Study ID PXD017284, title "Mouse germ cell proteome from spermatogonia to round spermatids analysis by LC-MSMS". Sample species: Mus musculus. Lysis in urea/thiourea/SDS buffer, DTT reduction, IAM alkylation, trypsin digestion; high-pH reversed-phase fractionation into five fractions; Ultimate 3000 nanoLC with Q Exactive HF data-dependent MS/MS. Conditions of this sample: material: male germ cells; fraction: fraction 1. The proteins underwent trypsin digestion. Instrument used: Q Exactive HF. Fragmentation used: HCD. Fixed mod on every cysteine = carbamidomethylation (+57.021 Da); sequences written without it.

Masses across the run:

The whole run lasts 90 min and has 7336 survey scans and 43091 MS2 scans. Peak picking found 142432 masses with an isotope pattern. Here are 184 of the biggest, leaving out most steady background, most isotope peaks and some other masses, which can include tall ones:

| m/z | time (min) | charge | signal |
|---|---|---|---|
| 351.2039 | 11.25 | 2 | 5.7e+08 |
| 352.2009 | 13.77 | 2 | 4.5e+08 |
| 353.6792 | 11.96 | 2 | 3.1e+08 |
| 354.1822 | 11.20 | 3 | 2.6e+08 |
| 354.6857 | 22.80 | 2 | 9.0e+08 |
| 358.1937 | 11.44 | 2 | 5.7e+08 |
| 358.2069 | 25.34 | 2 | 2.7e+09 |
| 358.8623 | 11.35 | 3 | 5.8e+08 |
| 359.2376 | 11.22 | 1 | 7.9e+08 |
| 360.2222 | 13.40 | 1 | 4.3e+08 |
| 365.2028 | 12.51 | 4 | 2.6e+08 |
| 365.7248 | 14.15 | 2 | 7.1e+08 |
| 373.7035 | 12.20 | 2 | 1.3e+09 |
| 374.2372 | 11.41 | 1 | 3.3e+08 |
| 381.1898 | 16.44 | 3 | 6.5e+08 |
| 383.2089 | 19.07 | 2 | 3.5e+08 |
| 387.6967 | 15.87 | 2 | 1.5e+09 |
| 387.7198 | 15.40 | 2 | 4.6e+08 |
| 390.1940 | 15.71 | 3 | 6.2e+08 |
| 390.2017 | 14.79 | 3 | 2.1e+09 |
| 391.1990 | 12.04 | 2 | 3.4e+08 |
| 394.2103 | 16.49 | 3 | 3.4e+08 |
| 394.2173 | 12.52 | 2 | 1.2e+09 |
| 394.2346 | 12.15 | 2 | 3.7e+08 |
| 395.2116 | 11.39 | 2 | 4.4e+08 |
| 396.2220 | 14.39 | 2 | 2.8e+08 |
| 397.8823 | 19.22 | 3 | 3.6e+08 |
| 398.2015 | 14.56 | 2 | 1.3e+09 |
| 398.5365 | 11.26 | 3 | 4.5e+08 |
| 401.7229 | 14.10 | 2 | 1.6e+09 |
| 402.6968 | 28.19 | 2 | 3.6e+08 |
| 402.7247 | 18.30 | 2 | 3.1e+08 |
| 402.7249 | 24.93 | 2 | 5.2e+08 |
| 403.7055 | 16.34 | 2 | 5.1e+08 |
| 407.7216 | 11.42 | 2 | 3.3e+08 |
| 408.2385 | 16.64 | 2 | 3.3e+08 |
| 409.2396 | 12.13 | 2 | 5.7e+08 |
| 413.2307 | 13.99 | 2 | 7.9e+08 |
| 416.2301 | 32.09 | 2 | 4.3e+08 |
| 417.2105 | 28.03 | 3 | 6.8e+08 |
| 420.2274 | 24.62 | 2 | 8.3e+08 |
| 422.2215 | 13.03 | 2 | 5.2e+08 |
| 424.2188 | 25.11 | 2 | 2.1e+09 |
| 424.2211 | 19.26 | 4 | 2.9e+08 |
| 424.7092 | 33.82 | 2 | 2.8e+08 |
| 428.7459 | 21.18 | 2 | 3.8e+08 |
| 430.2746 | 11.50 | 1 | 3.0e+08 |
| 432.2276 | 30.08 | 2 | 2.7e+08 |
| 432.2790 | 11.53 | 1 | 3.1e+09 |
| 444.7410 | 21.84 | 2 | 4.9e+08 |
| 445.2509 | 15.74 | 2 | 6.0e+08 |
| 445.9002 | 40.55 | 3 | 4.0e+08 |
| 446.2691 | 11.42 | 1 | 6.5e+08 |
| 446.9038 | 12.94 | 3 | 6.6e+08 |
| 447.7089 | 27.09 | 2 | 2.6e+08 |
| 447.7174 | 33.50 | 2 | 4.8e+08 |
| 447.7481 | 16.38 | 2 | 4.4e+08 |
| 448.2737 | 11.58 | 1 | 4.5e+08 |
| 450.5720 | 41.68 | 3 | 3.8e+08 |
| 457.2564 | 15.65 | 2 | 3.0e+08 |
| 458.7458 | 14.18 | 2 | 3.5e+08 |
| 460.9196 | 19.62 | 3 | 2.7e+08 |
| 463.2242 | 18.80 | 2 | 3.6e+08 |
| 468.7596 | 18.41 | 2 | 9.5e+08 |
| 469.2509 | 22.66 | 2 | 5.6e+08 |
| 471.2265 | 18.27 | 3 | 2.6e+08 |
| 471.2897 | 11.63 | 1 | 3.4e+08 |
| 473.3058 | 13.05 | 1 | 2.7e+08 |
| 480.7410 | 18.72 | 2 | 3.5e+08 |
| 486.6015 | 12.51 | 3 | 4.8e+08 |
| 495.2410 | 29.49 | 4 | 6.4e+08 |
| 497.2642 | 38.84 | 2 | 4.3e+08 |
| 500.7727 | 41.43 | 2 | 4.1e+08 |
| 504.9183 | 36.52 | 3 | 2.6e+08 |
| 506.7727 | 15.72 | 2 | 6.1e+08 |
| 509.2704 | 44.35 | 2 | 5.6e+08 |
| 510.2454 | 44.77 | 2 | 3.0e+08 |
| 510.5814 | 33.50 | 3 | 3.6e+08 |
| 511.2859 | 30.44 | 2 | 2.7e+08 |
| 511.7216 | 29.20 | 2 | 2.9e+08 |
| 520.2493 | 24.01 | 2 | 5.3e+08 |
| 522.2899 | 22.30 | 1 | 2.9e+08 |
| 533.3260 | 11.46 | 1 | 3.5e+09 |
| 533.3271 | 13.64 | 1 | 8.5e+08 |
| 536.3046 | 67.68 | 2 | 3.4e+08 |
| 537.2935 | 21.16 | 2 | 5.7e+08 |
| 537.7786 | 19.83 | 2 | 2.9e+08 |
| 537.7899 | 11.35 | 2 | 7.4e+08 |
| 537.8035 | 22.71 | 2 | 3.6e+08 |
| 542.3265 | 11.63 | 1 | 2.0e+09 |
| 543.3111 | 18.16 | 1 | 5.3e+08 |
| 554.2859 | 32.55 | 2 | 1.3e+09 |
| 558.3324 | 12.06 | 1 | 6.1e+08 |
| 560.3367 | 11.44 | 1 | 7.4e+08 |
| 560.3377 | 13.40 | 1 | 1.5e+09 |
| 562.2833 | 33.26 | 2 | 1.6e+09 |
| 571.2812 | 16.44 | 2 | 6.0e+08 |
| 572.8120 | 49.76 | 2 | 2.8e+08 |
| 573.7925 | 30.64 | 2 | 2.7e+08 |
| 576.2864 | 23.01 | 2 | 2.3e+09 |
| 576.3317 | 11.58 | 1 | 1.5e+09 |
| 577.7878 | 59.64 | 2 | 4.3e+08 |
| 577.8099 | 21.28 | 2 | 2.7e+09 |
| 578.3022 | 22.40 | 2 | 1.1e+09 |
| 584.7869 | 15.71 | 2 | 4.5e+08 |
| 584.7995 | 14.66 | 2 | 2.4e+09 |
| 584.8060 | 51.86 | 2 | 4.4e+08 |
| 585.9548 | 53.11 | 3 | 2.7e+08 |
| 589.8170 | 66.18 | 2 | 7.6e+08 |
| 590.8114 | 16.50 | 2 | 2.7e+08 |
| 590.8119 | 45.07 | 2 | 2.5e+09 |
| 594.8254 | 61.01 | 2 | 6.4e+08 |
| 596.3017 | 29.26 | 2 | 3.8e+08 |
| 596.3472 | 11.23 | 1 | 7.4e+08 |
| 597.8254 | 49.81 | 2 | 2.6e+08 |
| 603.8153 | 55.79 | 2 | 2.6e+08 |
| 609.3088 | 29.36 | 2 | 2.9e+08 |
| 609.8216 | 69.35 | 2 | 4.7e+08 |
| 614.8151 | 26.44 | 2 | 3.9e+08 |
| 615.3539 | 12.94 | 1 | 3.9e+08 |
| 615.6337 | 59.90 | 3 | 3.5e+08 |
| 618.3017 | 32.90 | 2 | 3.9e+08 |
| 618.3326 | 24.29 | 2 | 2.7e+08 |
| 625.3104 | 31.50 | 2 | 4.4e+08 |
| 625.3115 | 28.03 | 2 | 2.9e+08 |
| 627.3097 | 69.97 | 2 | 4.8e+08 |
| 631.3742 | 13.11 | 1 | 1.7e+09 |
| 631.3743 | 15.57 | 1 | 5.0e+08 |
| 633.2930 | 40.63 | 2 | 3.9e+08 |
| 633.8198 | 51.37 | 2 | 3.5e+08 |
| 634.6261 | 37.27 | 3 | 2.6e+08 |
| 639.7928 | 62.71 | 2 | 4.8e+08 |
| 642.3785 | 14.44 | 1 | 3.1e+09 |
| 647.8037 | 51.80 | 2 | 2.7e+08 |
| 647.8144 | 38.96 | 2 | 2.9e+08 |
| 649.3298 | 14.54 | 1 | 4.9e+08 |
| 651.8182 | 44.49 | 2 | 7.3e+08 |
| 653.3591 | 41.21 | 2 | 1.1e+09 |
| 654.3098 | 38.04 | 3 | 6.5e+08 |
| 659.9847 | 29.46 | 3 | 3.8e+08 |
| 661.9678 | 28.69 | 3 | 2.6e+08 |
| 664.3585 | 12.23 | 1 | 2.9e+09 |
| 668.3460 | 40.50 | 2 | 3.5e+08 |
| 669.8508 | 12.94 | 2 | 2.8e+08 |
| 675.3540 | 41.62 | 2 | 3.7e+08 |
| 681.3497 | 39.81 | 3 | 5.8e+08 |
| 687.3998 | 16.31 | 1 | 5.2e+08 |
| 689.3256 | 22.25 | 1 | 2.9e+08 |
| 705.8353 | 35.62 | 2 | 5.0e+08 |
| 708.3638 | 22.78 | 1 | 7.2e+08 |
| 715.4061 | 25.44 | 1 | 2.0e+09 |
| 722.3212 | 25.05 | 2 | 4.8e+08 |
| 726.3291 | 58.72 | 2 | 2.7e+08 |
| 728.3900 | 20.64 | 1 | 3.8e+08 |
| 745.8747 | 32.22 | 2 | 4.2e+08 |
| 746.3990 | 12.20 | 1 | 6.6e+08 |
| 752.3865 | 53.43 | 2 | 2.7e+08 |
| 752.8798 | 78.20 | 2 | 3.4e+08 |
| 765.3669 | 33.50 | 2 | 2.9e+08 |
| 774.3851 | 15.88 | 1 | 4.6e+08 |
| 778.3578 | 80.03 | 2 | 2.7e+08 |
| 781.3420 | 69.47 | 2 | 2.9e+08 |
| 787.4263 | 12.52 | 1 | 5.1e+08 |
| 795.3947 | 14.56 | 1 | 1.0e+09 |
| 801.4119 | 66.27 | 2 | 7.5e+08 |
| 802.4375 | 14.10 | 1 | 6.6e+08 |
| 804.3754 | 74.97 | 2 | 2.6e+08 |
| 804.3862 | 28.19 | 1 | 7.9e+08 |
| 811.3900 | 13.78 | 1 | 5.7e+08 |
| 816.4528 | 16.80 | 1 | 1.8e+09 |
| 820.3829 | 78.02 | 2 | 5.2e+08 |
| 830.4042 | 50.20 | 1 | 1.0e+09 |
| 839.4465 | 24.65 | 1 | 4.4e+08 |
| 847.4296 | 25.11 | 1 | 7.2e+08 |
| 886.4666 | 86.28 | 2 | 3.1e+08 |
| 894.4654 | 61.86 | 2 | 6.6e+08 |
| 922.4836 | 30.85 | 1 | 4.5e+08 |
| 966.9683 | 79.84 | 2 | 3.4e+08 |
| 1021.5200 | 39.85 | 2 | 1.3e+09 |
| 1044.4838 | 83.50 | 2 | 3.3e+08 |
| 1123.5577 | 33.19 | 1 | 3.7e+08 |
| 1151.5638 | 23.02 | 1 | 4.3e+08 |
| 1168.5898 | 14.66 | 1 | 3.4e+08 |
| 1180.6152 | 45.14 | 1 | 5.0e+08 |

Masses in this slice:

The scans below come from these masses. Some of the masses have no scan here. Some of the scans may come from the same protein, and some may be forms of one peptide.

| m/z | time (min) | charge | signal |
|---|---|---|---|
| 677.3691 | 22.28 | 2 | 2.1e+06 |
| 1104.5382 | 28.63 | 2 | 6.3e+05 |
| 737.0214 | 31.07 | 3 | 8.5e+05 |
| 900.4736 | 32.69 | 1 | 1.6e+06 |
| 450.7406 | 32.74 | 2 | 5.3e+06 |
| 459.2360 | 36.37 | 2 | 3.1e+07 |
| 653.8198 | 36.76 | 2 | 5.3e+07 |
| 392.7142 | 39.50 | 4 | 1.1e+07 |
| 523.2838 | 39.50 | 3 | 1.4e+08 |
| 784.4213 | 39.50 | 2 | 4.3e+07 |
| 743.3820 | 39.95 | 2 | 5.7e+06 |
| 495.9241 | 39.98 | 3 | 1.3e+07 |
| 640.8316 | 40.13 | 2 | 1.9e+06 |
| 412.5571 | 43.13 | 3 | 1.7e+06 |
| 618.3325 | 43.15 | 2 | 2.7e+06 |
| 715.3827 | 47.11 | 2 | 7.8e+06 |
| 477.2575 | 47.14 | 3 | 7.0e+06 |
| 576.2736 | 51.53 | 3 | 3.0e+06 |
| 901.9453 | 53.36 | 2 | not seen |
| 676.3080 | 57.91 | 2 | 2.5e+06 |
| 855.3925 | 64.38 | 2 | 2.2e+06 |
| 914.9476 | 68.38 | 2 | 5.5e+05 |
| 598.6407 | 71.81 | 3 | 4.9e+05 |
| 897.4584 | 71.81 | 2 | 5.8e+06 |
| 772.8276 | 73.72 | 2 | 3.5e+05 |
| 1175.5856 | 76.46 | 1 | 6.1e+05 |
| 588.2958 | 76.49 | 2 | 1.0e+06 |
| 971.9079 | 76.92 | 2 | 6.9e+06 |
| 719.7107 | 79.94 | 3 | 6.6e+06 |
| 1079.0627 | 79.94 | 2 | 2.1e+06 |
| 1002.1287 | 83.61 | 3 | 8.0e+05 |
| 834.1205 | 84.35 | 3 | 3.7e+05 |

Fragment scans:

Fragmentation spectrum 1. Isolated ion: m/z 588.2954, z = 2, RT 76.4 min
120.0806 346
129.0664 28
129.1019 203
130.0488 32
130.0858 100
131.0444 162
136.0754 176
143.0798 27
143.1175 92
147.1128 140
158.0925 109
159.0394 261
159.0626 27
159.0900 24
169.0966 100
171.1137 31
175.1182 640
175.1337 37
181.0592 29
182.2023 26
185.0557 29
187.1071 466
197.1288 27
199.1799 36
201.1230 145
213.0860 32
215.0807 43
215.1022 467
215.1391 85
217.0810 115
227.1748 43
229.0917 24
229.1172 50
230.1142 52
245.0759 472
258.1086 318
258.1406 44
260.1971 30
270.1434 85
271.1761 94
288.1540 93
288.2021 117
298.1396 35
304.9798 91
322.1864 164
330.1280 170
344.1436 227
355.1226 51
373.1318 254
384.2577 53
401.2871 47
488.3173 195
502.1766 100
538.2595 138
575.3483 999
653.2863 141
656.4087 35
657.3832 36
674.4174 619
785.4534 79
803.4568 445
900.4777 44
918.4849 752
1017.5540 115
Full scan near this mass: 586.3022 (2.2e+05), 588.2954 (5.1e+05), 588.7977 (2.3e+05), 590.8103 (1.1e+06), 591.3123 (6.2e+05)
Fragment matches: 175.1182 (y1), 288.2021 (y2), 401.2871 (y3), 488.3173 (y4), 575.3483 (y5), 674.4174 (y6), 803.4568 (y7), 918.4849 (y8), 1017.5540 (y9), 159.0394 (b1), 258.1086 (b2), 373.1318 (b3), 502.1766 (b4), 158.0925 (y1-NH3), 271.1761 (y2-NH3), 384.2577 (y3-NH3), 656.4087 (y6-H2O), 785.4534 (y7-H2O), 900.4777 (y8-H2O), 355.1226 (b3-H2O), 131.0444 (a1), 230.1142 (a2), 169.0966 (internal VS-H2O), 187.1071 (internal VS), 199.1799 (internal LL-CO), 201.1230 (internal SL), 215.1022 (internal VD), 217.0810 (internal DE-CO), 227.1748 (internal LL), 229.1172 (internal EV), 245.0759 (internal DE), 270.1434 (internal SSL-H2O), 288.1540 (internal SSL), 344.1436 (internal VDE)
Possible identities:
- [+43.0058]-DVDEVSSLLR - 85%
- other - 15%
From: T-complex protein 1 subunit theta (Cct8, P42932)

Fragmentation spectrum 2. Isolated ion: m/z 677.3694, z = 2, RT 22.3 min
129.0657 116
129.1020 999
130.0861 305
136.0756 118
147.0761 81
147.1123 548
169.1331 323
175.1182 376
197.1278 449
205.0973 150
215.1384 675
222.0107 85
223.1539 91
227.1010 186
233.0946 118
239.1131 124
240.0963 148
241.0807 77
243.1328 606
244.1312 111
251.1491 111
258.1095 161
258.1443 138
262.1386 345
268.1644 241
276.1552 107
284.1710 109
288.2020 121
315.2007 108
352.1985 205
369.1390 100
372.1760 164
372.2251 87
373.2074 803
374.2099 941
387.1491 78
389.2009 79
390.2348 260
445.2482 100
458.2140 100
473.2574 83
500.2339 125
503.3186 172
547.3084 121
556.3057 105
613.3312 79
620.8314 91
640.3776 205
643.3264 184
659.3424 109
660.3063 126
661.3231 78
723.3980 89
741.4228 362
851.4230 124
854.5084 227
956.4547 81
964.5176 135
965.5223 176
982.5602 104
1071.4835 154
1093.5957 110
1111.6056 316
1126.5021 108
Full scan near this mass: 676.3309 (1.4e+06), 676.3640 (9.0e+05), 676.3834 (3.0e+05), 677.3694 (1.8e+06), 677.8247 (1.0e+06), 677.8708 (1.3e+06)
Fragment matches: 147.1123 (y1), 262.1386 (y2), 390.2348 (y3), 503.3186 (y4), 640.3776 (y5), 741.4228 (y6), 854.5084 (y7), 982.5602 (y8), 1111.6056 (y9), 556.3057 (y9^2), 620.8314 (y10^2), 243.1328 (b2), 372.1760 (b3), 500.2339 (b4), 851.4230 (b7), 964.5176 (b8), 129.1020 (y1-H2O), 130.0861 (y1-NH3), 244.1312 (y2-H2O), 372.2251 (y3-H2O), 373.2074 (y3-NH3), 1093.5957 (y9-H2O), 547.3084 (y9-H2O^2), 215.1384 (a2), 223.1539 (internal HI-CO), 239.1131 (internal TH), 240.0963 (internal EQ-H2O), 251.1491 (internal HI), 258.1095 (internal EQ), 352.1985 (internal ITH), 369.1390 (internal EEQ-H2O), 387.1491 (internal EEQ)
Possible identities:
- LEEQITHIKDK - 99%
From: HAUS augmin-like complex subunit 3 (Haus3, Q8QZX2)

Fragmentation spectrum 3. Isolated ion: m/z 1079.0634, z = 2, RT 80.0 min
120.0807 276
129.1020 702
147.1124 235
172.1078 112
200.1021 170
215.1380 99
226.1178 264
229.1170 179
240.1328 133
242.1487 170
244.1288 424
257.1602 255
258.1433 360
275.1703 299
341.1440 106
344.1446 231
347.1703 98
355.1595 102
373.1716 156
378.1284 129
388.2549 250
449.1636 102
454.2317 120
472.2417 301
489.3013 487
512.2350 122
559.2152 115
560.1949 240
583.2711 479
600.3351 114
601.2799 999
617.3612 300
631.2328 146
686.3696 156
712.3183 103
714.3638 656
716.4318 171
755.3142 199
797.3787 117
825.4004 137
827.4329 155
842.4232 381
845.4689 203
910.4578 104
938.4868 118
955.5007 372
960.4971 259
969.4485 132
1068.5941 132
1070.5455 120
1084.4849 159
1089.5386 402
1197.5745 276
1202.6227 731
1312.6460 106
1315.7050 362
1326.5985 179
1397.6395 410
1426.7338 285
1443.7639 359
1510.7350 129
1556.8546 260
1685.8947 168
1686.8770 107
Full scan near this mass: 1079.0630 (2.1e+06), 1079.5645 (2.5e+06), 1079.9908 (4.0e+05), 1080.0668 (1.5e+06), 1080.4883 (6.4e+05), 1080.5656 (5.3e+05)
Fragment matches: 147.1124 (y1), 275.1703 (y2), 388.2549 (y3), 489.3013 (y4), 617.3612 (y5), 716.4318 (y6), 845.4689 (y7), 960.4971 (y8), 1089.5386 (y9), 1202.6227 (y10), 1315.7050 (y11), 1443.7639 (y12), 1556.8546 (y13), 1685.8947 (y14), 229.1170 (b2), 344.1446 (b3), 472.2417 (b4), 601.2799 (b5), 714.3638 (b6), 842.4232 (b7), 955.5007 (b8), 1068.5941 (b9), 1312.6460 (b11), 129.1020 (y1-H2O), 257.1602 (y2-H2O), 258.1433 (y2-NH3), 600.3351 (y5-NH3), 1426.7338 (y12-NH3), 454.2317 (b4-H2O), 583.2711 (b5-H2O), 825.4004 (b7-NH3), 938.4868 (b8-NH3), 686.3696 (a6), 1070.5455 (precursor-NH3^2), 215.1380 (internal TL), 242.1487 (internal IQ), 244.1288 (internal DK), 355.1595 (internal DKE-H2O), 373.1716 (internal DKE)
Possible identities:
- LDDKEIQILEDEVQTLQK - 99%
From: HAUS augmin-like complex subunit 3 (Haus3, Q8QZX2)
Probable co-eluting peptide: QAFDDAIAELDTLNEDSYK [z=2] - 200.1021 (b2), 347.1703 (b3), 512.2350 (y4), 755.3142 (y6), 969.4485 (y8), 1326.5985 (y11), 1397.6395 (y12)

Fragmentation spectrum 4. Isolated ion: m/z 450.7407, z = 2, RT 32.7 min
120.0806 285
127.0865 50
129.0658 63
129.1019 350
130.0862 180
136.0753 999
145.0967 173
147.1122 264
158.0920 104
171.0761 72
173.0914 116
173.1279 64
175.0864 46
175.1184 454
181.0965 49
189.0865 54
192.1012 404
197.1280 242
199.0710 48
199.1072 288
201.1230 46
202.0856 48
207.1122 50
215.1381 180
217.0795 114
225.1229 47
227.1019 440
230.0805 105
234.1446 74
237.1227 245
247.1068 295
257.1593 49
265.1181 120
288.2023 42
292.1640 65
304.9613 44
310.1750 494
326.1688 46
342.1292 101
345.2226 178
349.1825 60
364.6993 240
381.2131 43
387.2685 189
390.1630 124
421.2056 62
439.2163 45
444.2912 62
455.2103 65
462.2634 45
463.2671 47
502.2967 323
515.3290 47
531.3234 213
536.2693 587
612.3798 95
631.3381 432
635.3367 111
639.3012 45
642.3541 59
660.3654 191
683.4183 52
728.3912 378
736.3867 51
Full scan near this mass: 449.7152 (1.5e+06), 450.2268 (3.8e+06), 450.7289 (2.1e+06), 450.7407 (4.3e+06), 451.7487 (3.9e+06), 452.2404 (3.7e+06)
Fragment matches: 175.1184 (y1), 387.2685 (y3), 502.2967 (y4), 631.3381 (y5), 728.3912 (y6), 364.6993 (y6^2), 173.0914 (b2), 158.0920 (y1-NH3), 257.1593 (y2-NH3), 145.0967 (a2), 342.1292 (internal PED), 455.2103 (internal PEDL)
Possible identities:
- ATPEDLVR - 99%
From: Spindle and centriole-associated protein 1 (Spice1, Q8C804)

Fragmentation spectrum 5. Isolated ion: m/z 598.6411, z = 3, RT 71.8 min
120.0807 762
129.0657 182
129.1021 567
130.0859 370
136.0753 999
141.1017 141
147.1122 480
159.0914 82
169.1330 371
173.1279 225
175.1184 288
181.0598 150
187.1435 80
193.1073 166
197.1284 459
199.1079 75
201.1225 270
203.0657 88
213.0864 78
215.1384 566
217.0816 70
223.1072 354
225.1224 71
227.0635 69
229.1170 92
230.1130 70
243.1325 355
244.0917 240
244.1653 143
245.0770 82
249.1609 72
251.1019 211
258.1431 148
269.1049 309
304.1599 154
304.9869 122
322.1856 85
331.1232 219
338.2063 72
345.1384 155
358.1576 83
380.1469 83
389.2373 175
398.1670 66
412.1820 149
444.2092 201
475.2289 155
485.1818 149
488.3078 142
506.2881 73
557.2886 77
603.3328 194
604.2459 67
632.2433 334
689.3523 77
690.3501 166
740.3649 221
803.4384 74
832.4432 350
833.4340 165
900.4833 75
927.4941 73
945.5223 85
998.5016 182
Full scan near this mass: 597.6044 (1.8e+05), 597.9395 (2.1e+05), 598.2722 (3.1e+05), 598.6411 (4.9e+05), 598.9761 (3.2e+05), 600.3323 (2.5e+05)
Fragment matches: 147.1122 (y1), 389.2373 (y3), 488.3078 (y4), 603.3328 (y5), 832.4432 (y7), 945.5223 (y8), 243.1325 (b2), 129.1021 (y1-H2O), 130.0859 (y1-NH3), 258.1431 (y2-H2O), 225.1224 (b2-H2O), 338.2063 (b3-H2O), 215.1384 (a2), 331.1232 (internal SDQ), 345.1384 (internal TQD), 444.2092 (internal LSDQ), 136.0753 (Y immonium)
Possible identities:
- EILSDQYLTQDVLEK - 99%
From: Spindle and centriole-associated protein 1 (Spice1, Q8C804)

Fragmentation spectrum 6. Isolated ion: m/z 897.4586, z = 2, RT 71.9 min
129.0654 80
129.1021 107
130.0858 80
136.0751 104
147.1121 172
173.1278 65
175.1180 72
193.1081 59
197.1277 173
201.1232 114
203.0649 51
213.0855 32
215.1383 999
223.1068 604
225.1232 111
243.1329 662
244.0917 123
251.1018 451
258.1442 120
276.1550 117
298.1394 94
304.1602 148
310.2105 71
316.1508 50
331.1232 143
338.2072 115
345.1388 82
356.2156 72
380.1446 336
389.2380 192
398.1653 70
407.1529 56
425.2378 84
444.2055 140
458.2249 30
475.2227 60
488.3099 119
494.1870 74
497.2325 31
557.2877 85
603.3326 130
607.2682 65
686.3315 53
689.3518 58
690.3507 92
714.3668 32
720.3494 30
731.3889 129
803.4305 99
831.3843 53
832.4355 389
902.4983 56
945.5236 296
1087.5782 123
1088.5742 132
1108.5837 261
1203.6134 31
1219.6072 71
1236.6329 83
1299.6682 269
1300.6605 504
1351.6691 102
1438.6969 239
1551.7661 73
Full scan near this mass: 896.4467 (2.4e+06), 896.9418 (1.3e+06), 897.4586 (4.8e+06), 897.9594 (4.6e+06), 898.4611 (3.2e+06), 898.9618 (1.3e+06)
The same neutral mass as scan 5, at another charge and at about the same time. Recurring here: that scan's b2, y1, y3, y4, y5, y7 and y8.
Fragment matches: 147.1121 (y1), 276.1550 (y2), 389.2380 (y3), 488.3099 (y4), 603.3326 (y5), 731.3889 (y6), 832.4355 (y7), 945.5236 (y8), 1108.5837 (y9), 1236.6329 (y10), 1351.6691 (y11), 1438.6969 (y12), 1551.7661 (y13), 243.1329 (b2), 356.2156 (b3), 686.3315 (b6), 129.1021 (y1-H2O), 130.0858 (y1-NH3), 258.1442 (y2-H2O), 714.3668 (y6-NH3), 1219.6072 (y10-NH3), 225.1232 (b2-H2O), 338.2072 (b3-H2O), 425.2378 (b4-H2O), 831.3843 (b7-H2O), 215.1383 (a2), 173.1278 (internal LS-CO), 201.1232 (internal LS), 203.0649 (internal SD), 244.0917 (internal DQ), 298.1394 (internal LSD-H2O), 316.1508 (internal LSD), 331.1232 (internal SDQ), 345.1388 (internal TQD), 407.1529 (internal DQY), 444.2055 (internal LSDQ), 458.2249 (internal LTQD), 494.1870 (internal SDQY), 136.0751 (Y immonium)
Possible identities:
- EILSDQYLTQDVLEK - 99%
From: Spindle and centriole-associated protein 1 (Spice1, Q8C804)

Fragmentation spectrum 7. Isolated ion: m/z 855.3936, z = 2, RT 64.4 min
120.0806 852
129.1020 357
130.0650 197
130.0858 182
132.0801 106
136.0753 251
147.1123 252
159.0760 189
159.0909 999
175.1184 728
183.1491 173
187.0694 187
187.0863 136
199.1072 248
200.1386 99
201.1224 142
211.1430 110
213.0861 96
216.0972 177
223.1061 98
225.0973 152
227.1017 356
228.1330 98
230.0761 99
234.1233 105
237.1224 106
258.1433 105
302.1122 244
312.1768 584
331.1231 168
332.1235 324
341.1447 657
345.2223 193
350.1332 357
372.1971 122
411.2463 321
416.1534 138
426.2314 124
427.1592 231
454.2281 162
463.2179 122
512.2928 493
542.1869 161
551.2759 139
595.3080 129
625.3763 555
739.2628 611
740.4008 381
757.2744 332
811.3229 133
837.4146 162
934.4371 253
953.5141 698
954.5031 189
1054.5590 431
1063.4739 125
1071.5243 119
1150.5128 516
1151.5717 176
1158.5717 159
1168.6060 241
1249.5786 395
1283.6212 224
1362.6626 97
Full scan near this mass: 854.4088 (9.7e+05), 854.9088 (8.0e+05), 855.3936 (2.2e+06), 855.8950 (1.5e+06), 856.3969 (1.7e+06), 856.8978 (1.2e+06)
Fragment matches: 175.1184 (y1), 312.1768 (y2), 411.2463 (y3), 512.2928 (y4), 625.3763 (y5), 740.4008 (y6), 953.5141 (y8), 1054.5590 (y9), 1168.6060 (y10), 1283.6212 (y11), 427.1592 (b3), 542.1869 (b4), 757.2744 (b6), 837.4146 (y7-NH3), 1151.5717 (y10-NH3), 739.2628 (b6-H2O), 213.0861 (a2), 201.1224 (internal TV), 216.0972 (internal NT), 230.0761 (internal DN), 302.1122 (internal WD), 331.1231 (internal DNT), 416.1534 (internal WDN), 159.0909 (W immonium)
Possible identities:
- [-17.0265]-QEWDNTVNDLTVHR - 99%
From: Spindle and centriole-associated protein 1 (Spice1, Q8C804)

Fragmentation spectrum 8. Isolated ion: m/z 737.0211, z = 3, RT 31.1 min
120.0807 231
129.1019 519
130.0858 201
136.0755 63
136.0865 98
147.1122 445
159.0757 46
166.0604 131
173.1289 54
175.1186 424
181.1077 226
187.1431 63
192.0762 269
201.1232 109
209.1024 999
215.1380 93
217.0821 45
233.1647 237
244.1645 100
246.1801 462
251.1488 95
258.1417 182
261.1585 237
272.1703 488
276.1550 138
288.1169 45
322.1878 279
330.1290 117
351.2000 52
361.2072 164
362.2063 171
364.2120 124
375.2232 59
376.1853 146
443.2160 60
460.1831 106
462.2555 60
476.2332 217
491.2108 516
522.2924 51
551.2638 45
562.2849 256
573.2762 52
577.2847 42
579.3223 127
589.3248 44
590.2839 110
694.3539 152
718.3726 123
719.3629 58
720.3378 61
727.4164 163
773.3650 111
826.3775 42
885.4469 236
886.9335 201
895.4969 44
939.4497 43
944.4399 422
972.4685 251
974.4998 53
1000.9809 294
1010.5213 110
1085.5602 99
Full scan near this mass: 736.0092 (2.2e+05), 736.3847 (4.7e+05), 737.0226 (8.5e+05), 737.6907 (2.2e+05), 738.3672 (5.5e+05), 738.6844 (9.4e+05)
Fragment matches: 175.1186 (y1), 272.1703 (y2), 727.4164 (y6), 364.2120 (y6^2), 773.3650 (y15^2), 886.9335 (y17^2), 944.4399 (y18^2), 1000.9809 (y19^2), 209.1024 (b2), 322.1878 (b3), 939.4497 (b9), 181.1077 (a2)
Possible identities:
- AHLN[+0.9840]NITSSGGEQGDGLREPR - 80%
- AHLNN[+0.9840]ITSSGGEQGDGLREPR - 10%
From: Spindle and centriole-associated protein 1 (Spice1, Q8C804)

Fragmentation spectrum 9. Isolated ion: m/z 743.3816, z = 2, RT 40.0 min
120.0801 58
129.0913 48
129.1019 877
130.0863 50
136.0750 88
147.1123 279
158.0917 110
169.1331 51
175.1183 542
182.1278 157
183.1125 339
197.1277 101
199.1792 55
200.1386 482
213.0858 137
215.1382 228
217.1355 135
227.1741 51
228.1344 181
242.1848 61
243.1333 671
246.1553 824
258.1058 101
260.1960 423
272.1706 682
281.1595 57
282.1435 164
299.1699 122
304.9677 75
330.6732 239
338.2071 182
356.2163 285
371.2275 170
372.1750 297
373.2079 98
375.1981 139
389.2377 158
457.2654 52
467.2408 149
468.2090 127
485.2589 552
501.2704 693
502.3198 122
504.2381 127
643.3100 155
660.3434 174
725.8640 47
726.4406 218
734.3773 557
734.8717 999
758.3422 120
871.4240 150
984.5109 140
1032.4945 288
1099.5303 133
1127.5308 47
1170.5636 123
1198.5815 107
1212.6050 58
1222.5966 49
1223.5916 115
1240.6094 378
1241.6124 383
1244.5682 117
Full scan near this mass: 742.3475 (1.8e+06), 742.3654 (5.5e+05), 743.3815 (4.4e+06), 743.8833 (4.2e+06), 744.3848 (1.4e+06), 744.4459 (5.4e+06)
Fragment matches: 175.1183 (y1), 246.1553 (y2), 375.1981 (y3), 504.2381 (y4), 660.3434 (y5), 501.2704 (y8^2), 228.1344 (b2), 299.1699 (b3), 1240.6094 (b11), 158.0917 (y1-NH3), 643.3100 (y5-NH3), 758.3422 (y6-NH3), 871.4240 (y7-NH3), 984.5109 (y8-NH3), 1099.5303 (y9-NH3), 1170.5636 (y10-NH3), 1241.6124 (y11-NH3), 281.1595 (b3-H2O), 282.1435 (b3-NH3), 468.2090 (b5-NH3), 1222.5966 (b11-H2O), 1223.5916 (b11-NH3), 200.1386 (a2), 734.3773 (precursor-H2O^2), 734.8717 (precursor-NH3^2), 199.1792 (internal LL-CO), 227.1741 (internal LL), 258.1058 (internal AAD)
Possible identities:
- QVAADLLDREEAR - 99%
From: Protein FRA10AC1 homolog (Fra10ac1, Q8BP78)

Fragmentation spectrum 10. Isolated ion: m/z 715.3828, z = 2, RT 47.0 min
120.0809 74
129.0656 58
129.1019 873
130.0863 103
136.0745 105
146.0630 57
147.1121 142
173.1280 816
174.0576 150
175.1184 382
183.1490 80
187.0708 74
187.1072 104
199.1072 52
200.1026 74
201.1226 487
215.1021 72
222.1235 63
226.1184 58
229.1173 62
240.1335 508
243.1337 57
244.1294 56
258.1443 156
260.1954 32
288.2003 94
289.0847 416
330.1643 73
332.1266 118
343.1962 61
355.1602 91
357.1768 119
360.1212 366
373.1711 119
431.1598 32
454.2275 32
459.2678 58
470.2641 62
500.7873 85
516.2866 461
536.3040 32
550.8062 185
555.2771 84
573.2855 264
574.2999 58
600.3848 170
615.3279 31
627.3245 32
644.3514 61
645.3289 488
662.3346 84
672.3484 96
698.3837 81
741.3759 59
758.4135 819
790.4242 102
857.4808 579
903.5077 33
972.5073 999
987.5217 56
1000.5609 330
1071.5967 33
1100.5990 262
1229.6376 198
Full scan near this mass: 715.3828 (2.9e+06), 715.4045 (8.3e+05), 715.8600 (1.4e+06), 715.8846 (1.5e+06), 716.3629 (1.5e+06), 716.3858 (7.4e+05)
Fragment matches: 175.1184 (y1), 288.2003 (y2), 459.2678 (y4), 516.2866 (y5), 645.3289 (y6), 758.4135 (y7), 857.4808 (y8), 972.5073 (y9), 1100.5990 (y10), 550.8062 (y10^2), 1229.6376 (y11), 615.3279 (y11^2), 201.1226 (b2), 330.1643 (b3), 573.2855 (b5), 672.3484 (b6), 627.3245 (y6-H2O), 555.2771 (b5-H2O), 173.1280 (a2), 187.0708 (internal EG), 187.1072 (internal DV-CO), 215.1021 (internal DV), 240.1335 (internal EK-H2O), 243.1337 (internal LE), 244.1294 (internal KD), 258.1443 (internal EK), 343.1962 (internal KDV), 355.1602 (internal EKD-H2O), 357.1768 (internal LEGG), 373.1711 (internal EKD)
Possible identities:
- SLEKDVLEGGNLR - 99%
From: a variant or close relative of Protein Smaug homolog 2 (Samd4b, Q80XS6)

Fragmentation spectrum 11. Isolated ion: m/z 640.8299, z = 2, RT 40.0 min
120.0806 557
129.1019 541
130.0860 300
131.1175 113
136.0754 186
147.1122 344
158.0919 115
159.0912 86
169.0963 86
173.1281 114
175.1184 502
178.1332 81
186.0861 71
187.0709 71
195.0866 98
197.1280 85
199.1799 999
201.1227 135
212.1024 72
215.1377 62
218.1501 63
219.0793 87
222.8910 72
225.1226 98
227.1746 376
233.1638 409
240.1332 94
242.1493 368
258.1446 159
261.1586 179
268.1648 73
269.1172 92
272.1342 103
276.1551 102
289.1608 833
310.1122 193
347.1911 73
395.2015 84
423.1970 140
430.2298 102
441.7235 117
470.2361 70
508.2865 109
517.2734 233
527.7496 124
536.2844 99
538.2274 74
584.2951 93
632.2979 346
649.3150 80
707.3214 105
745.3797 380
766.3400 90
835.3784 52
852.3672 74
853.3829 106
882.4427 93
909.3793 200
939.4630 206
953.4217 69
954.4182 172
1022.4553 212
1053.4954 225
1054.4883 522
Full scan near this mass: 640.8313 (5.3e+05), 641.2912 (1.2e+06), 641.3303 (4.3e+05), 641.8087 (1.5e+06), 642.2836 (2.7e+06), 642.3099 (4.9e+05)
Fragment matches: 175.1184 (y1), 289.1608 (y2), 517.2734 (y4), 632.2979 (y5), 745.3797 (y6), 882.4427 (y7), 441.7235 (y7^2), 939.4630 (y8), 470.2361 (y8^2), 1054.4883 (y9), 527.7496 (y9^2), 584.2951 (y10^2), 227.1746 (b2), 536.2844 (b5), 158.0919 (y1-NH3), 272.1342 (y2-NH3), 199.1799 (a2), 508.2865 (a5), 195.0866 (internal GH), 310.1122 (internal N[+0.9840]GH), 423.1970 (internal IN[+0.9840]GH)
Possible identities:
- IIN[+0.9840]GHLDLDNR - 99%
From: E3 UFM1-protein ligase 1 (Ufl1, Q8CCJ3)

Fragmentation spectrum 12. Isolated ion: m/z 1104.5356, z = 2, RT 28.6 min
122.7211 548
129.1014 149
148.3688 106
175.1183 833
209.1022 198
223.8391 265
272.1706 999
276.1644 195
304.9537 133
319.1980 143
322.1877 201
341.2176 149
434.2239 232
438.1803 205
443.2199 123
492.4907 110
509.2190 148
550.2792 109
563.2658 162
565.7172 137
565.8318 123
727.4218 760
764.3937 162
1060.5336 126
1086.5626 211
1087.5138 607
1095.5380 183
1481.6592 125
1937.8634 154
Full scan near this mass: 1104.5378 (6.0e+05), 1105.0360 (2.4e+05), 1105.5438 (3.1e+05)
Fragment matches: 175.1183 (y1), 272.1706 (y2), 727.4218 (y6), 209.1022 (b2), 322.1877 (b3), 550.2792 (b5), 764.3937 (b7), 1481.6592 (b15), 1095.5380 (precursor-H2O^2)
Possible identities:
- AHLNNITSSGGEQGDGLREPR - 90%
From: Spindle and centriole-associated protein 1 (Spice1, Q8C804)

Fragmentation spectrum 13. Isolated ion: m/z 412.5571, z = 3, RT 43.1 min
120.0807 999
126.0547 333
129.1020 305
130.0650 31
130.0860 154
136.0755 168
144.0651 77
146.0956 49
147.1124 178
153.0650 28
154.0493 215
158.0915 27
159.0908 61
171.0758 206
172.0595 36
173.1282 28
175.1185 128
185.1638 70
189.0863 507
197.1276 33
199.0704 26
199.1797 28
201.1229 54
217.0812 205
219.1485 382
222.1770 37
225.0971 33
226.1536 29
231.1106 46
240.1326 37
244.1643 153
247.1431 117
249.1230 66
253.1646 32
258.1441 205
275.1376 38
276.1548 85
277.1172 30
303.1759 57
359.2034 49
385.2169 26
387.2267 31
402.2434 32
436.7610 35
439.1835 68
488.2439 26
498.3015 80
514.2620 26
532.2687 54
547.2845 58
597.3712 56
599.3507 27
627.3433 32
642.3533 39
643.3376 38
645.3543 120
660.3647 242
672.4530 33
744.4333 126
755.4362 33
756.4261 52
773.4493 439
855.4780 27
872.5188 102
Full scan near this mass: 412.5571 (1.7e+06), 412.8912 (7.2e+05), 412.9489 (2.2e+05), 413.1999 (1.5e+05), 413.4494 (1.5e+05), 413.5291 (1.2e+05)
Fragment matches: 147.1124 (y1), 276.1548 (y2), 547.2845 (y4), 660.3647 (y5), 773.4493 (y6), 387.2267 (y6^2), 872.5188 (y7), 436.7610 (y7^2), 217.0812 (b2), 129.1020 (y1-H2O), 130.0860 (y1-NH3), 258.1441 (y2-H2O), 642.3533 (y5-H2O), 643.3376 (y5-NH3), 755.4362 (y6-H2O), 756.4261 (y6-NH3), 199.0704 (b2-H2O), 189.0863 (a2), 219.1485 (internal FV-CO), 247.1431 (internal FV), 249.1230 (internal EF-CO), 277.1172 (internal EF), 385.2169 (internal LRD), 498.3015 (internal ILRD), 514.2620 (internal LRDE), 120.0807 (F immonium)
Possible identities:
- SEFVILRDEK - 99%
From: Tyrosine--tRNA ligase, cytoplasmic (Yars1, Q91WQ3)

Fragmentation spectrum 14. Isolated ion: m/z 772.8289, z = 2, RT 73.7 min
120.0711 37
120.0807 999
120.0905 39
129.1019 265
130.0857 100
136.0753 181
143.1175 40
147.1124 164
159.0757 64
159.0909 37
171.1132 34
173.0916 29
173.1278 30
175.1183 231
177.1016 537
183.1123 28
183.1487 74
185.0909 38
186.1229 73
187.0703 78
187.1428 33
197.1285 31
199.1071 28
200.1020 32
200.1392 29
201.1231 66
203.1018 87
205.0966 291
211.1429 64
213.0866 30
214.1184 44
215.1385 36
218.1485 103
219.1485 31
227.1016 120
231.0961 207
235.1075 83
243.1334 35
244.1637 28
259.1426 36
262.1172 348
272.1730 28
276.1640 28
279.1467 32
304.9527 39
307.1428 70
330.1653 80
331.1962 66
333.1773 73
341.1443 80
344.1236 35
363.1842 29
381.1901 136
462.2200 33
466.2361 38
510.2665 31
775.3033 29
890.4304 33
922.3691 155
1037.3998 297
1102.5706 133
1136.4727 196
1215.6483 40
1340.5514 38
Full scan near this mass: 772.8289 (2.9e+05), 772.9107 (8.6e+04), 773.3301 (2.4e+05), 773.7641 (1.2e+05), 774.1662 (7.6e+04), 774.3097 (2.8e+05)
Fragment matches: nothing assigned
Possible identities: no peptide assigned

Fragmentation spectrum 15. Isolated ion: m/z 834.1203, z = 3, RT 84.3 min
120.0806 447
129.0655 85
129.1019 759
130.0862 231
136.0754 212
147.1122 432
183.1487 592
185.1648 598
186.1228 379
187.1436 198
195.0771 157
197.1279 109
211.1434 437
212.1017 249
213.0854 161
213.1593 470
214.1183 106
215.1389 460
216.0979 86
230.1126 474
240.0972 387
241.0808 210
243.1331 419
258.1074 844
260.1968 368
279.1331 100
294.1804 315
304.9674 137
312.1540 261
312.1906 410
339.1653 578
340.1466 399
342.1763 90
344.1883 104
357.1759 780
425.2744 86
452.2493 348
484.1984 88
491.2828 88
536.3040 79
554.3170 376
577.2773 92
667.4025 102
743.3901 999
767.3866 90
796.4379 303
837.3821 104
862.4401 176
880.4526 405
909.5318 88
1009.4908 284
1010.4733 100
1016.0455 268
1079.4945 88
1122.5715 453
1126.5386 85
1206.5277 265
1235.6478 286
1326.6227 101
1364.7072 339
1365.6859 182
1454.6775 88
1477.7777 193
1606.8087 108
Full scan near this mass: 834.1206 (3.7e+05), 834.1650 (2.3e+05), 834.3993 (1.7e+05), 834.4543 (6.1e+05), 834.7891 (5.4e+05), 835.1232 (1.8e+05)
Fragment matches: 147.1122 (y1), 260.1968 (y2), 743.3901 (y6), 880.4526 (y7), 1009.4908 (y8), 1122.5715 (y9), 1235.6478 (y10), 1364.7072 (y11), 1477.7777 (y12), 1606.8087 (y13), 1016.0455 (y17^2), 258.1074 (b2), 357.1759 (b3), 129.1019 (y1-H2O), 130.0862 (y1-NH3), 862.4401 (y7-H2O), 240.0972 (b2-H2O), 241.0808 (b2-NH3), 339.1653 (b3-H2O), 340.1466 (b3-NH3), 452.2493 (b4-H2O), 230.1126 (a2), 183.1487 (internal LP-CO), 185.1648 (internal VL-CO), 187.1436 (internal LT-CO), 197.1279 (internal LT-H2O), 211.1434 (internal LP), 213.1593 (internal VL), 215.1389 (internal LT), 243.1331 (internal LE), 294.1804 (internal PLT-H2O), 312.1906 (internal PLT), 425.2744 (internal LPLT), 484.1984 (internal PQEE), 554.3170 (internal PLTLE), 667.4025 (internal PLTLEL)
Possible identities:
- QEVLPLTLELEILEHPQEELK - 99%
From: Eukaryotic translation initiation factor 4 gamma 3 (Eif4g3, Q80XI3)
Probable co-eluting peptide: NVQAEEMVEFSSGLK [z=2] - 214.1183 (b2), 342.1763 (b3), 491.2828 (y5), 767.3866 (y7), 1126.5386 (y10), 1326.6227 (y12), 1454.6775 (y13)

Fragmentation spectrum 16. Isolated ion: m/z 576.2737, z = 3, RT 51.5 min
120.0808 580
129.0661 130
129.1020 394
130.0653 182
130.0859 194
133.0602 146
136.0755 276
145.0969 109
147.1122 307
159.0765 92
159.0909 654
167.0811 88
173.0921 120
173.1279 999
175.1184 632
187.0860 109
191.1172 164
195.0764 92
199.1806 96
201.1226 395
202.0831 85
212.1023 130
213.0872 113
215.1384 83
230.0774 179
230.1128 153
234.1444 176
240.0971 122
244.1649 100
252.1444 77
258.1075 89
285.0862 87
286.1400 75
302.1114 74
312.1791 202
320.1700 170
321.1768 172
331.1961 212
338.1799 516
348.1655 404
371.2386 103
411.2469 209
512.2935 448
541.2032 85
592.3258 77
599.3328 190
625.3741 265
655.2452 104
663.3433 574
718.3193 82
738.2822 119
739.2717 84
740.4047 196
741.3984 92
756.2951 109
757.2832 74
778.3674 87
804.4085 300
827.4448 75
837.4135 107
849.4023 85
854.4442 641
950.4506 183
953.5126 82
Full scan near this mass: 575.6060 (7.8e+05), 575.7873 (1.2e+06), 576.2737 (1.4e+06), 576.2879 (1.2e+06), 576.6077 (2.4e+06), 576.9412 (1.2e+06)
Relative to scan 7, this peptide measures about 17.03 Da heavier. Shared peaks include that scan's y1, y2, y3, y4, y5, y6 and y8.
Fragment matches: 175.1184 (y1), 312.1791 (y2), 411.2469 (y3), 512.2935 (y4), 625.3741 (y5), 740.4047 (y6), 854.4442 (y7), 953.5126 (y8), 258.1075 (b2), 837.4135 (y7-NH3), 240.0971 (b2-H2O), 541.2032 (b4-H2O), 655.2452 (b5-H2O), 756.2951 (b6-H2O), 757.2832 (b6-NH3), 230.1128 (a2), 159.0909 (W immonium)
Possible identities:
- QEWDNTVNDLTVHR - 99%
From: Spindle and centriole-associated protein 1 (Spice1, Q8C804)
Probable co-eluting peptide: SITADPLDYR [z=2] - 201.1226 (b2), 338.1799 (y2), 663.3433 (y5), 778.3674 (y6), 849.4023 (y7), 950.4506 (y8)

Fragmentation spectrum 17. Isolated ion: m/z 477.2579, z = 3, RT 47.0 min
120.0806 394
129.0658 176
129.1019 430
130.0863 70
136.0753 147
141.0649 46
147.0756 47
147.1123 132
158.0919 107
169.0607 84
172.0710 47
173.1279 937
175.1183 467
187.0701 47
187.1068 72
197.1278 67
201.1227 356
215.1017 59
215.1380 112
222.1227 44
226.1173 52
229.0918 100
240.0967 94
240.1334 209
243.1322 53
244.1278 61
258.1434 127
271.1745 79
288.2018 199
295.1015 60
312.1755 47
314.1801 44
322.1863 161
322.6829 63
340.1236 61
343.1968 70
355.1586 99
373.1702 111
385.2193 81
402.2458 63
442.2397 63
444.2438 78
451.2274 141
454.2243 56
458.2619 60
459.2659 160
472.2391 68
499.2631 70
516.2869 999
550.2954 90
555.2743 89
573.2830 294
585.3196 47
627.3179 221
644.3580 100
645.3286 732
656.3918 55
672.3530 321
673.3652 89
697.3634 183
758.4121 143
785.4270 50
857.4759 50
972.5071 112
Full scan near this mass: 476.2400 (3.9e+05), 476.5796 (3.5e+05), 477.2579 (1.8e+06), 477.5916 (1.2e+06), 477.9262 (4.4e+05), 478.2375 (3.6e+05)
Same neutral mass as scan 10, at another charge and at about the same time. Shared peaks include scan 10's y1, y2, y4, y5, y6, y7, y8 and y9.
Fragment matches: 175.1183 (y1), 288.2018 (y2), 402.2458 (y3), 459.2659 (y4), 516.2869 (y5), 645.3286 (y6), 758.4121 (y7), 857.4759 (y8), 972.5071 (y9), 201.1227 (b2), 458.2619 (b4), 573.2830 (b5), 672.3530 (b6), 158.0919 (y1-NH3), 271.1745 (y2-NH3), 385.2193 (y3-NH3), 442.2397 (y4-NH3), 499.2631 (y5-NH3), 627.3179 (y6-H2O), 555.2743 (b5-H2O), 173.1279 (a2), 644.3580 (a6), 169.0607 (internal EG-H2O), 172.0710 (internal GN), 187.0701 (internal EG), 187.1068 (internal DV-CO), 215.1017 (internal DV), 215.1380 (internal LE-CO), 229.0918 (internal GGN), 240.1334 (internal EK-H2O), 243.1322 (internal LE), 244.1278 (internal KD), 258.1434 (internal EK), 343.1968 (internal KDV), 355.1586 (internal EKD-H2O), 373.1702 (internal EKD), 472.2391 (internal EKDV)
Possible identities:
- SLEKDVLEGGNLR - 99%
From: a variant or close relative of Protein Smaug homolog 2 (Samd4b, Q80XS6)

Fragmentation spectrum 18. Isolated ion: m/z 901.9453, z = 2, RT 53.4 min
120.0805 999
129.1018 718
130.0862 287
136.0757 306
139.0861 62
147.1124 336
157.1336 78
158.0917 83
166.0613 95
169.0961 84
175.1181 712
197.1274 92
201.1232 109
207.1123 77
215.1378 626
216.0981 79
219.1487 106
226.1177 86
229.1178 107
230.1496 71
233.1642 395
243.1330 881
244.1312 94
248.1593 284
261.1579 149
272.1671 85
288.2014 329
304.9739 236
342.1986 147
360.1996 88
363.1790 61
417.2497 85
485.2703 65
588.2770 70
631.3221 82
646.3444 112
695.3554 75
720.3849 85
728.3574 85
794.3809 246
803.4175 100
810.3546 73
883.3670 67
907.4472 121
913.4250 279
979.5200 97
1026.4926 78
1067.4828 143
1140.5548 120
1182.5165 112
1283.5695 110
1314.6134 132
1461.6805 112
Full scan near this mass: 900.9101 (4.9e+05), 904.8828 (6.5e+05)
Fragment matches: 147.1124 (y1), 248.1593 (y2), 363.1790 (y3), 728.3574 (y6), 913.4250 (y8), 1026.4926 (y9), 1140.5548 (y10), 1314.6134 (y12), 1461.6805 (y13), 243.1330 (b2), 342.1986 (b3), 129.1018 (y1-H2O), 130.0862 (y1-NH3), 230.1496 (y2-H2O), 215.1378 (a2), 201.1232 (internal DL-CO), 229.1178 (internal DL), 120.0805 (F immonium)
Possible identities:
- ELVFSSNIGQHDLDTK - 99%
From: Translation initiation factor IF-3, mitochondrial (Mtif3, Q9CZD5)

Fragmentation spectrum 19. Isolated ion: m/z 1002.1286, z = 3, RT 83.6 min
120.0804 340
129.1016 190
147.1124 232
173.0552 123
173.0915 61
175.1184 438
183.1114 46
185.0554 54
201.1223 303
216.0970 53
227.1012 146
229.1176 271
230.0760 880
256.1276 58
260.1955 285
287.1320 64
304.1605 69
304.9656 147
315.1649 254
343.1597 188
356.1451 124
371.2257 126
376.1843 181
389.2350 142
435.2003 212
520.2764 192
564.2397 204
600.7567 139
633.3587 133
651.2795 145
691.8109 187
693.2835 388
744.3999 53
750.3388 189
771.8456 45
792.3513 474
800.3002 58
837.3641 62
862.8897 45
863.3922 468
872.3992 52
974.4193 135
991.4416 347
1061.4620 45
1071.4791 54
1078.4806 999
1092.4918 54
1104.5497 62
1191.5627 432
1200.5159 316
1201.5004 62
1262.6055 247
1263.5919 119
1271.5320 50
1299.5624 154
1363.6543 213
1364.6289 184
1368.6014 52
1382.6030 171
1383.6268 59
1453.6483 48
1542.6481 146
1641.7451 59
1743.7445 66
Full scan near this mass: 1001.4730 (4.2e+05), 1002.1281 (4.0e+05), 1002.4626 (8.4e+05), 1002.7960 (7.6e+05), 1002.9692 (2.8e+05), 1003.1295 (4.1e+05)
Fragment matches: 175.1184 (y1), 304.1605 (y2), 435.2003 (y3), 564.2397 (y4), 693.2835 (y5), 792.3513 (y6), 863.3922 (y7), 991.4416 (y8), 1078.4806 (y9), 1191.5627 (y10), 1262.6055 (y11), 1363.6543 (y12), 173.0552 (b2), 230.0760 (b3), 343.1597 (b4), 1092.4918 (b11), 1542.6481 (b15), 771.8456 (b15^2), 1641.7451 (b16), 287.1320 (y2-NH3), 974.4193 (y8-NH3), 1061.4620 (y9-NH3), 862.8897 (b17-H2O^2), 315.1649 (a4), 173.0915 (internal TA), 183.1114 (internal VT-H2O), 201.1223 (internal VT), 216.0970 (internal SQ), 227.1012 (internal PE), 229.1176 (internal EV), 356.1451 (internal PEE), 376.1843 (internal FEV), 120.0804 (F immonium)
Possible identities:
- DGGLPEESAHVSSFEVTALSQAVEEMER - 99%
From: Serine/threonine-protein kinase RIO2 (Riok2, Q9CQS5)

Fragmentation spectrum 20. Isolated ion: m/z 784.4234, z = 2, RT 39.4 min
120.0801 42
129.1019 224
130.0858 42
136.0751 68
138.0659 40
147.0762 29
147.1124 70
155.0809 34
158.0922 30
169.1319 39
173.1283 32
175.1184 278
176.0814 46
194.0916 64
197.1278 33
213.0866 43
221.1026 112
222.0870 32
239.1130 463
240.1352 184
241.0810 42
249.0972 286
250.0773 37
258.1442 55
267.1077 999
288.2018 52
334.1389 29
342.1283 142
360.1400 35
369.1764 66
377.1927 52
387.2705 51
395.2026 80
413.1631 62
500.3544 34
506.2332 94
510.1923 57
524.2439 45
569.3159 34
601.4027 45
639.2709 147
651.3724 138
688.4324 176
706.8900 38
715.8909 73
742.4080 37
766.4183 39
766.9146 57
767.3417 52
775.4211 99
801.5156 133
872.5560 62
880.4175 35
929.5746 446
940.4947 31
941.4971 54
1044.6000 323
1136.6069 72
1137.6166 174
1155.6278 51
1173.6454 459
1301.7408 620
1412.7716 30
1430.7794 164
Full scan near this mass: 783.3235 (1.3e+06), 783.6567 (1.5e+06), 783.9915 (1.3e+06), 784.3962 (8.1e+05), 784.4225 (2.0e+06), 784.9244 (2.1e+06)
Fragment matches: 175.1184 (y1), 288.2018 (y2), 387.2705 (y3), 500.3544 (y4), 601.4027 (y5), 688.4324 (y6), 801.5156 (y7), 872.5560 (y8), 929.5746 (y9), 1044.6000 (y10), 1173.6454 (y11), 1301.7408 (y12), 651.3724 (y12^2), 1430.7794 (y13), 715.8909 (y13^2), 267.1077 (b2), 395.2026 (b3), 524.2439 (b4), 639.2709 (b5), 880.4175 (b8), 158.0922 (y1-NH3), 1155.6278 (y11-H2O), 1412.7716 (y13-H2O), 706.8900 (y13-H2O^2), 249.0972 (b2-H2O), 377.1927 (b3-H2O), 506.2332 (b4-H2O), 239.1130 (a2), 775.4211 (precursor-H2O^2), 240.1352 (internal EK-H2O), 258.1442 (internal EK)
Possible identities:
- HEKEDGAISTIVLR - 99%
From: T-complex protein 1 subunit theta (Cct8, P42932)

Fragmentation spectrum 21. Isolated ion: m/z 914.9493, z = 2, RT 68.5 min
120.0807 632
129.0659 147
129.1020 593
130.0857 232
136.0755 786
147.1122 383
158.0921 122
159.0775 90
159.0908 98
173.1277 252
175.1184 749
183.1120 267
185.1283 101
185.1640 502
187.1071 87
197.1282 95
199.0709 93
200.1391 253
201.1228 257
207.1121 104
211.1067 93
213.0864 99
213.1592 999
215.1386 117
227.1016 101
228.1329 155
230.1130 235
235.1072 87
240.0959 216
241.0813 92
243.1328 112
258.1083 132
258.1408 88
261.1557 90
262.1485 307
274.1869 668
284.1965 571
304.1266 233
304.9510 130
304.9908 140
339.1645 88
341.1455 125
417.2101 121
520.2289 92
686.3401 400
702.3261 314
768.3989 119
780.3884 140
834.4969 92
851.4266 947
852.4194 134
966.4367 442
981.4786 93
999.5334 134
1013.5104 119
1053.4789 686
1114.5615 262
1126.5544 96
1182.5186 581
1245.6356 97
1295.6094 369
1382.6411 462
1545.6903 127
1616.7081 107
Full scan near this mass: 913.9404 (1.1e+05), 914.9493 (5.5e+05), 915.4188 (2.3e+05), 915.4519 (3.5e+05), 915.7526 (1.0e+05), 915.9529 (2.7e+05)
Fragment matches: 175.1184 (y1), 262.1485 (y2), 520.2289 (y4), 780.3884 (y6), 851.4266 (y7), 966.4367 (y8), 1053.4789 (y9), 1182.5186 (y10), 1295.6094 (y11), 1382.6411 (y12), 1545.6903 (y13), 213.1592 (b2), 284.1965 (b3), 158.0921 (y1-NH3), 185.1640 (a2), 173.1277 (internal SI-CO), 183.1120 (internal SI-H2O), 185.1283 (internal LA), 201.1228 (internal SI), 207.1121 (internal AY-CO), 215.1386 (internal IE-CO), 235.1072 (internal AY), 243.1328 (internal IE), 120.0807 (F immonium), 136.0755 (Y immonium)
Possible identities:
- VLAYSIESN[+0.9840]AFIEESR - 98%
From: Protein Smaug homolog 2 (Samd4b, Q80XS6)

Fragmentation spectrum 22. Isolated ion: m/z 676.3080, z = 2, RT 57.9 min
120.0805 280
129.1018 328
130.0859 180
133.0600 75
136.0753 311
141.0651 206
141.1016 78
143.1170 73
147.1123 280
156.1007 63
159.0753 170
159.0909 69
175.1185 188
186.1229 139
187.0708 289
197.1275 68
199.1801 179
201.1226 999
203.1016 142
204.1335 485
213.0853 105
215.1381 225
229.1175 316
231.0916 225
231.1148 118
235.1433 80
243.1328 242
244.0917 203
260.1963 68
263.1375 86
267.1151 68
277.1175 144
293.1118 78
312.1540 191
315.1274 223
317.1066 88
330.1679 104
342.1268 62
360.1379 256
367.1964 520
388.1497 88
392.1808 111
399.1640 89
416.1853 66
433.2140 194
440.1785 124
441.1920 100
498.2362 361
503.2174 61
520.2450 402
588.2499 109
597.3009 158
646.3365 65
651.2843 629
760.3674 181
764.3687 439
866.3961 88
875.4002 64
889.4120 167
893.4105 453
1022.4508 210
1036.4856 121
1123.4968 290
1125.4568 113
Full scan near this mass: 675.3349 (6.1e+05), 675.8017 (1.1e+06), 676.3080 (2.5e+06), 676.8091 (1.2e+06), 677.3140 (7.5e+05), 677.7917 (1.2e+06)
Fragment matches: 175.1185 (y1), 433.2140 (y5), 520.2450 (y6), 651.2843 (y7), 764.3687 (y8), 893.4105 (y9), 1022.4508 (y10), 1123.4968 (y11), 229.1175 (b2), 330.1679 (b3), 588.2499 (b5), 416.1853 (y5-NH3), 503.2174 (y6-NH3), 875.4002 (y9-H2O), 312.1540 (b3-H2O), 441.1920 (b4-H2O), 201.1226 (a2), 342.1268 (internal TEE-H2O), 360.1379 (internal TEE)
Possible identities:
- DITEEIMSGGGSR - 99%
From: Eukaryotic translation initiation factor 4 gamma 3 (Eif4g3, Q80XI3)

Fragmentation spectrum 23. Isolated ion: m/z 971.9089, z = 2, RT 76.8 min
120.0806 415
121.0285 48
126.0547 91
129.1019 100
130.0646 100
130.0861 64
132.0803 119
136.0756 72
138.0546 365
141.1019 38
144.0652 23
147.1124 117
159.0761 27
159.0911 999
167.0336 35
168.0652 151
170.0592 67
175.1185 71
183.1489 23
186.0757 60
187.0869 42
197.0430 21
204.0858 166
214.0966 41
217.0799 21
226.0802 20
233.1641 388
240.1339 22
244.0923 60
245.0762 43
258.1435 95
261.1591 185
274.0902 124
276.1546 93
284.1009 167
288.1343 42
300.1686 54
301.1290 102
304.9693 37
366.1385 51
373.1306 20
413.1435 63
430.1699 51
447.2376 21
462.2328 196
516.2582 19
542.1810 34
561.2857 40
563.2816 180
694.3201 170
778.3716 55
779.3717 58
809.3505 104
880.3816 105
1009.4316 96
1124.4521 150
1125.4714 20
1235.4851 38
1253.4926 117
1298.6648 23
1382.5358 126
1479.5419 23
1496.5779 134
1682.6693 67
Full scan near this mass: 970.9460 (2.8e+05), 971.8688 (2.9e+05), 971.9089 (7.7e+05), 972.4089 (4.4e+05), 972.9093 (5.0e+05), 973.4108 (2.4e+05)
Fragment matches: 147.1124 (y1), 276.1546 (y2), 462.2328 (y3), 563.2816 (y4), 694.3201 (y5), 809.3505 (y6), 880.3816 (y7), 1009.4316 (y8), 1124.4521 (y9), 1253.4926 (y10), 1382.5358 (y11), 1496.5779 (y12), 1682.6693 (y13), 261.1591 (b2), 447.2376 (b3), 561.2857 (b4), 129.1019 (y1-H2O), 130.0861 (y1-NH3), 258.1435 (y2-H2O), 1235.4851 (y10-H2O), 1479.5419 (y12-NH3), 233.1641 (a2), 217.0799 (internal ED-CO), 226.0802 (internal NE-H2O), 244.0923 (internal NE), 245.0762 (internal ED), 288.1343 (internal TW), 300.1686 (internal LW), 301.1290 (internal WN), 430.1699 (internal WNE), 120.0806 (F immonium), 159.0911 (W immonium)
Possible identities:
- FLWNEEDEADMTWEK - 99%
From: Protein FRA10AC1 homolog (Fra10ac1, Q8BP78)

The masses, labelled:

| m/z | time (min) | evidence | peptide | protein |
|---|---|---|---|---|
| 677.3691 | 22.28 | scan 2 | LEEQITHIKDK | Haus3 |
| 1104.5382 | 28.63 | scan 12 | AHLNNITSSGGEQGDGLREPR | Spice1 |
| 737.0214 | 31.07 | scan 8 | AHLN[+0.9840]NITSSGGEQGDGLREPR (site uncertain) | Spice1 |
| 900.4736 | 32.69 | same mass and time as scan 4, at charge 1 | ATPEDLVR | Spice1 |
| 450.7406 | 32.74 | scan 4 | ATPEDLVR | Spice1 |
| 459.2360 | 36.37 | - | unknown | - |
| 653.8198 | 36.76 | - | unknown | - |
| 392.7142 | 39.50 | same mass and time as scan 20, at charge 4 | HEKEDGAISTIVLR | Cct8 |
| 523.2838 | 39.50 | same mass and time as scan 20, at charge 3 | HEKEDGAISTIVLR | Cct8 |
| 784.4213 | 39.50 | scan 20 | HEKEDGAISTIVLR | Cct8 |
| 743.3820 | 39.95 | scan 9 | QVAADLLDREEAR | Fra10ac1 |
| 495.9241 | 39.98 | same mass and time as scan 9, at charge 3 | QVAADLLDREEAR | Fra10ac1 |
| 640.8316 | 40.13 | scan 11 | IIN[+0.9840]GHLDLDNR | Ufl1 |
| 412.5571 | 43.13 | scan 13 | SEFVILRDEK | Yars1 |
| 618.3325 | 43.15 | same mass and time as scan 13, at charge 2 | SEFVILRDEK | Yars1 |
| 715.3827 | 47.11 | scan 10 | SLEKDVLEGGNLR | a variant or close relative of Samd4b |
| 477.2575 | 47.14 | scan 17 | SLEKDVLEGGNLR | a variant or close relative of Samd4b |
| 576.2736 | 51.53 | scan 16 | QEWDNTVNDLTVHR | Spice1 |
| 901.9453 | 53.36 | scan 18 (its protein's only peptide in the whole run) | ELVFSSNIGQHDLDTK | Mtif3 (rests on one peptide) |
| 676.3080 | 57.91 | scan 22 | DITEEIMSGGGSR | Eif4g3 |
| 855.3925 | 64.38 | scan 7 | [-17.0265]-QEWDNTVNDLTVHR | Spice1 |
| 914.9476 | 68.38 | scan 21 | VLAYSIESN[+0.9840]AFIEESR | Samd4b |
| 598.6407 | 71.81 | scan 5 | EILSDQYLTQDVLEK | Spice1 |
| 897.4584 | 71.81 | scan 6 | EILSDQYLTQDVLEK | Spice1 |
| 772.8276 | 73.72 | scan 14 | unknown | - |
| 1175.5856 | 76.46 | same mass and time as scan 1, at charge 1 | [+43.0058]-DVDEVSSLLR | Cct8 |
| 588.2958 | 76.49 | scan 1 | [+43.0058]-DVDEVSSLLR | Cct8 |
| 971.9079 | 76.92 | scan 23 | FLWNEEDEADMTWEK | Fra10ac1 |
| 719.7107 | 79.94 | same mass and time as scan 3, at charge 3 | LDDKEIQILEDEVQTLQK | Haus3 |
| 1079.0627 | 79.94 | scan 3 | LDDKEIQILEDEVQTLQK | Haus3 |
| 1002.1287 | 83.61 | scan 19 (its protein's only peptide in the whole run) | DGGLPEESAHVSSFEVTALSQAVEEMER | Riok2 (rests on one peptide) |
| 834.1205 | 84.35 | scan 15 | QEVLPLTLELEILEHPQEELK | Eif4g3 |

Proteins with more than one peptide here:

- Scans 1 and 20: 2 peptides of T-complex protein 1 subunit theta (Cct8, P42932). These scans cover residues 156-165 and 365-378 of its 548 residues.
- Scans 2 and 3: 2 peptides of HAUS augmin-like complex subunit 3 (Haus3, Q8QZX2). These scans cover residues 94-111 and 324-334 of its 570 residues.
- Scans 4, 5, 6, 7, 8, 12 and 16: 4 peptides of Spindle and centriole-associated protein 1 (Spice1, Q8C804). These scans cover residues 29-50, 96-110 and 688-708 of its 860 residues.
- Scans 9 and 23: 2 peptides of Protein FRA10AC1 homolog (Fra10ac1, Q8BP78). These scans cover residues 50-62 and 115-129 of its 315 residues.
- Scans 10, 17 and 21: 2 peptides of Protein Smaug homolog 2 (Samd4b, Q80XS6) or of its close relatives.
- Scans 15 and 22: 2 peptides of Eukaryotic translation initiation factor 4 gamma 3 (Eif4g3, Q80XI3). These scans cover residues 153-165 and 375-395 of its 1579 residues.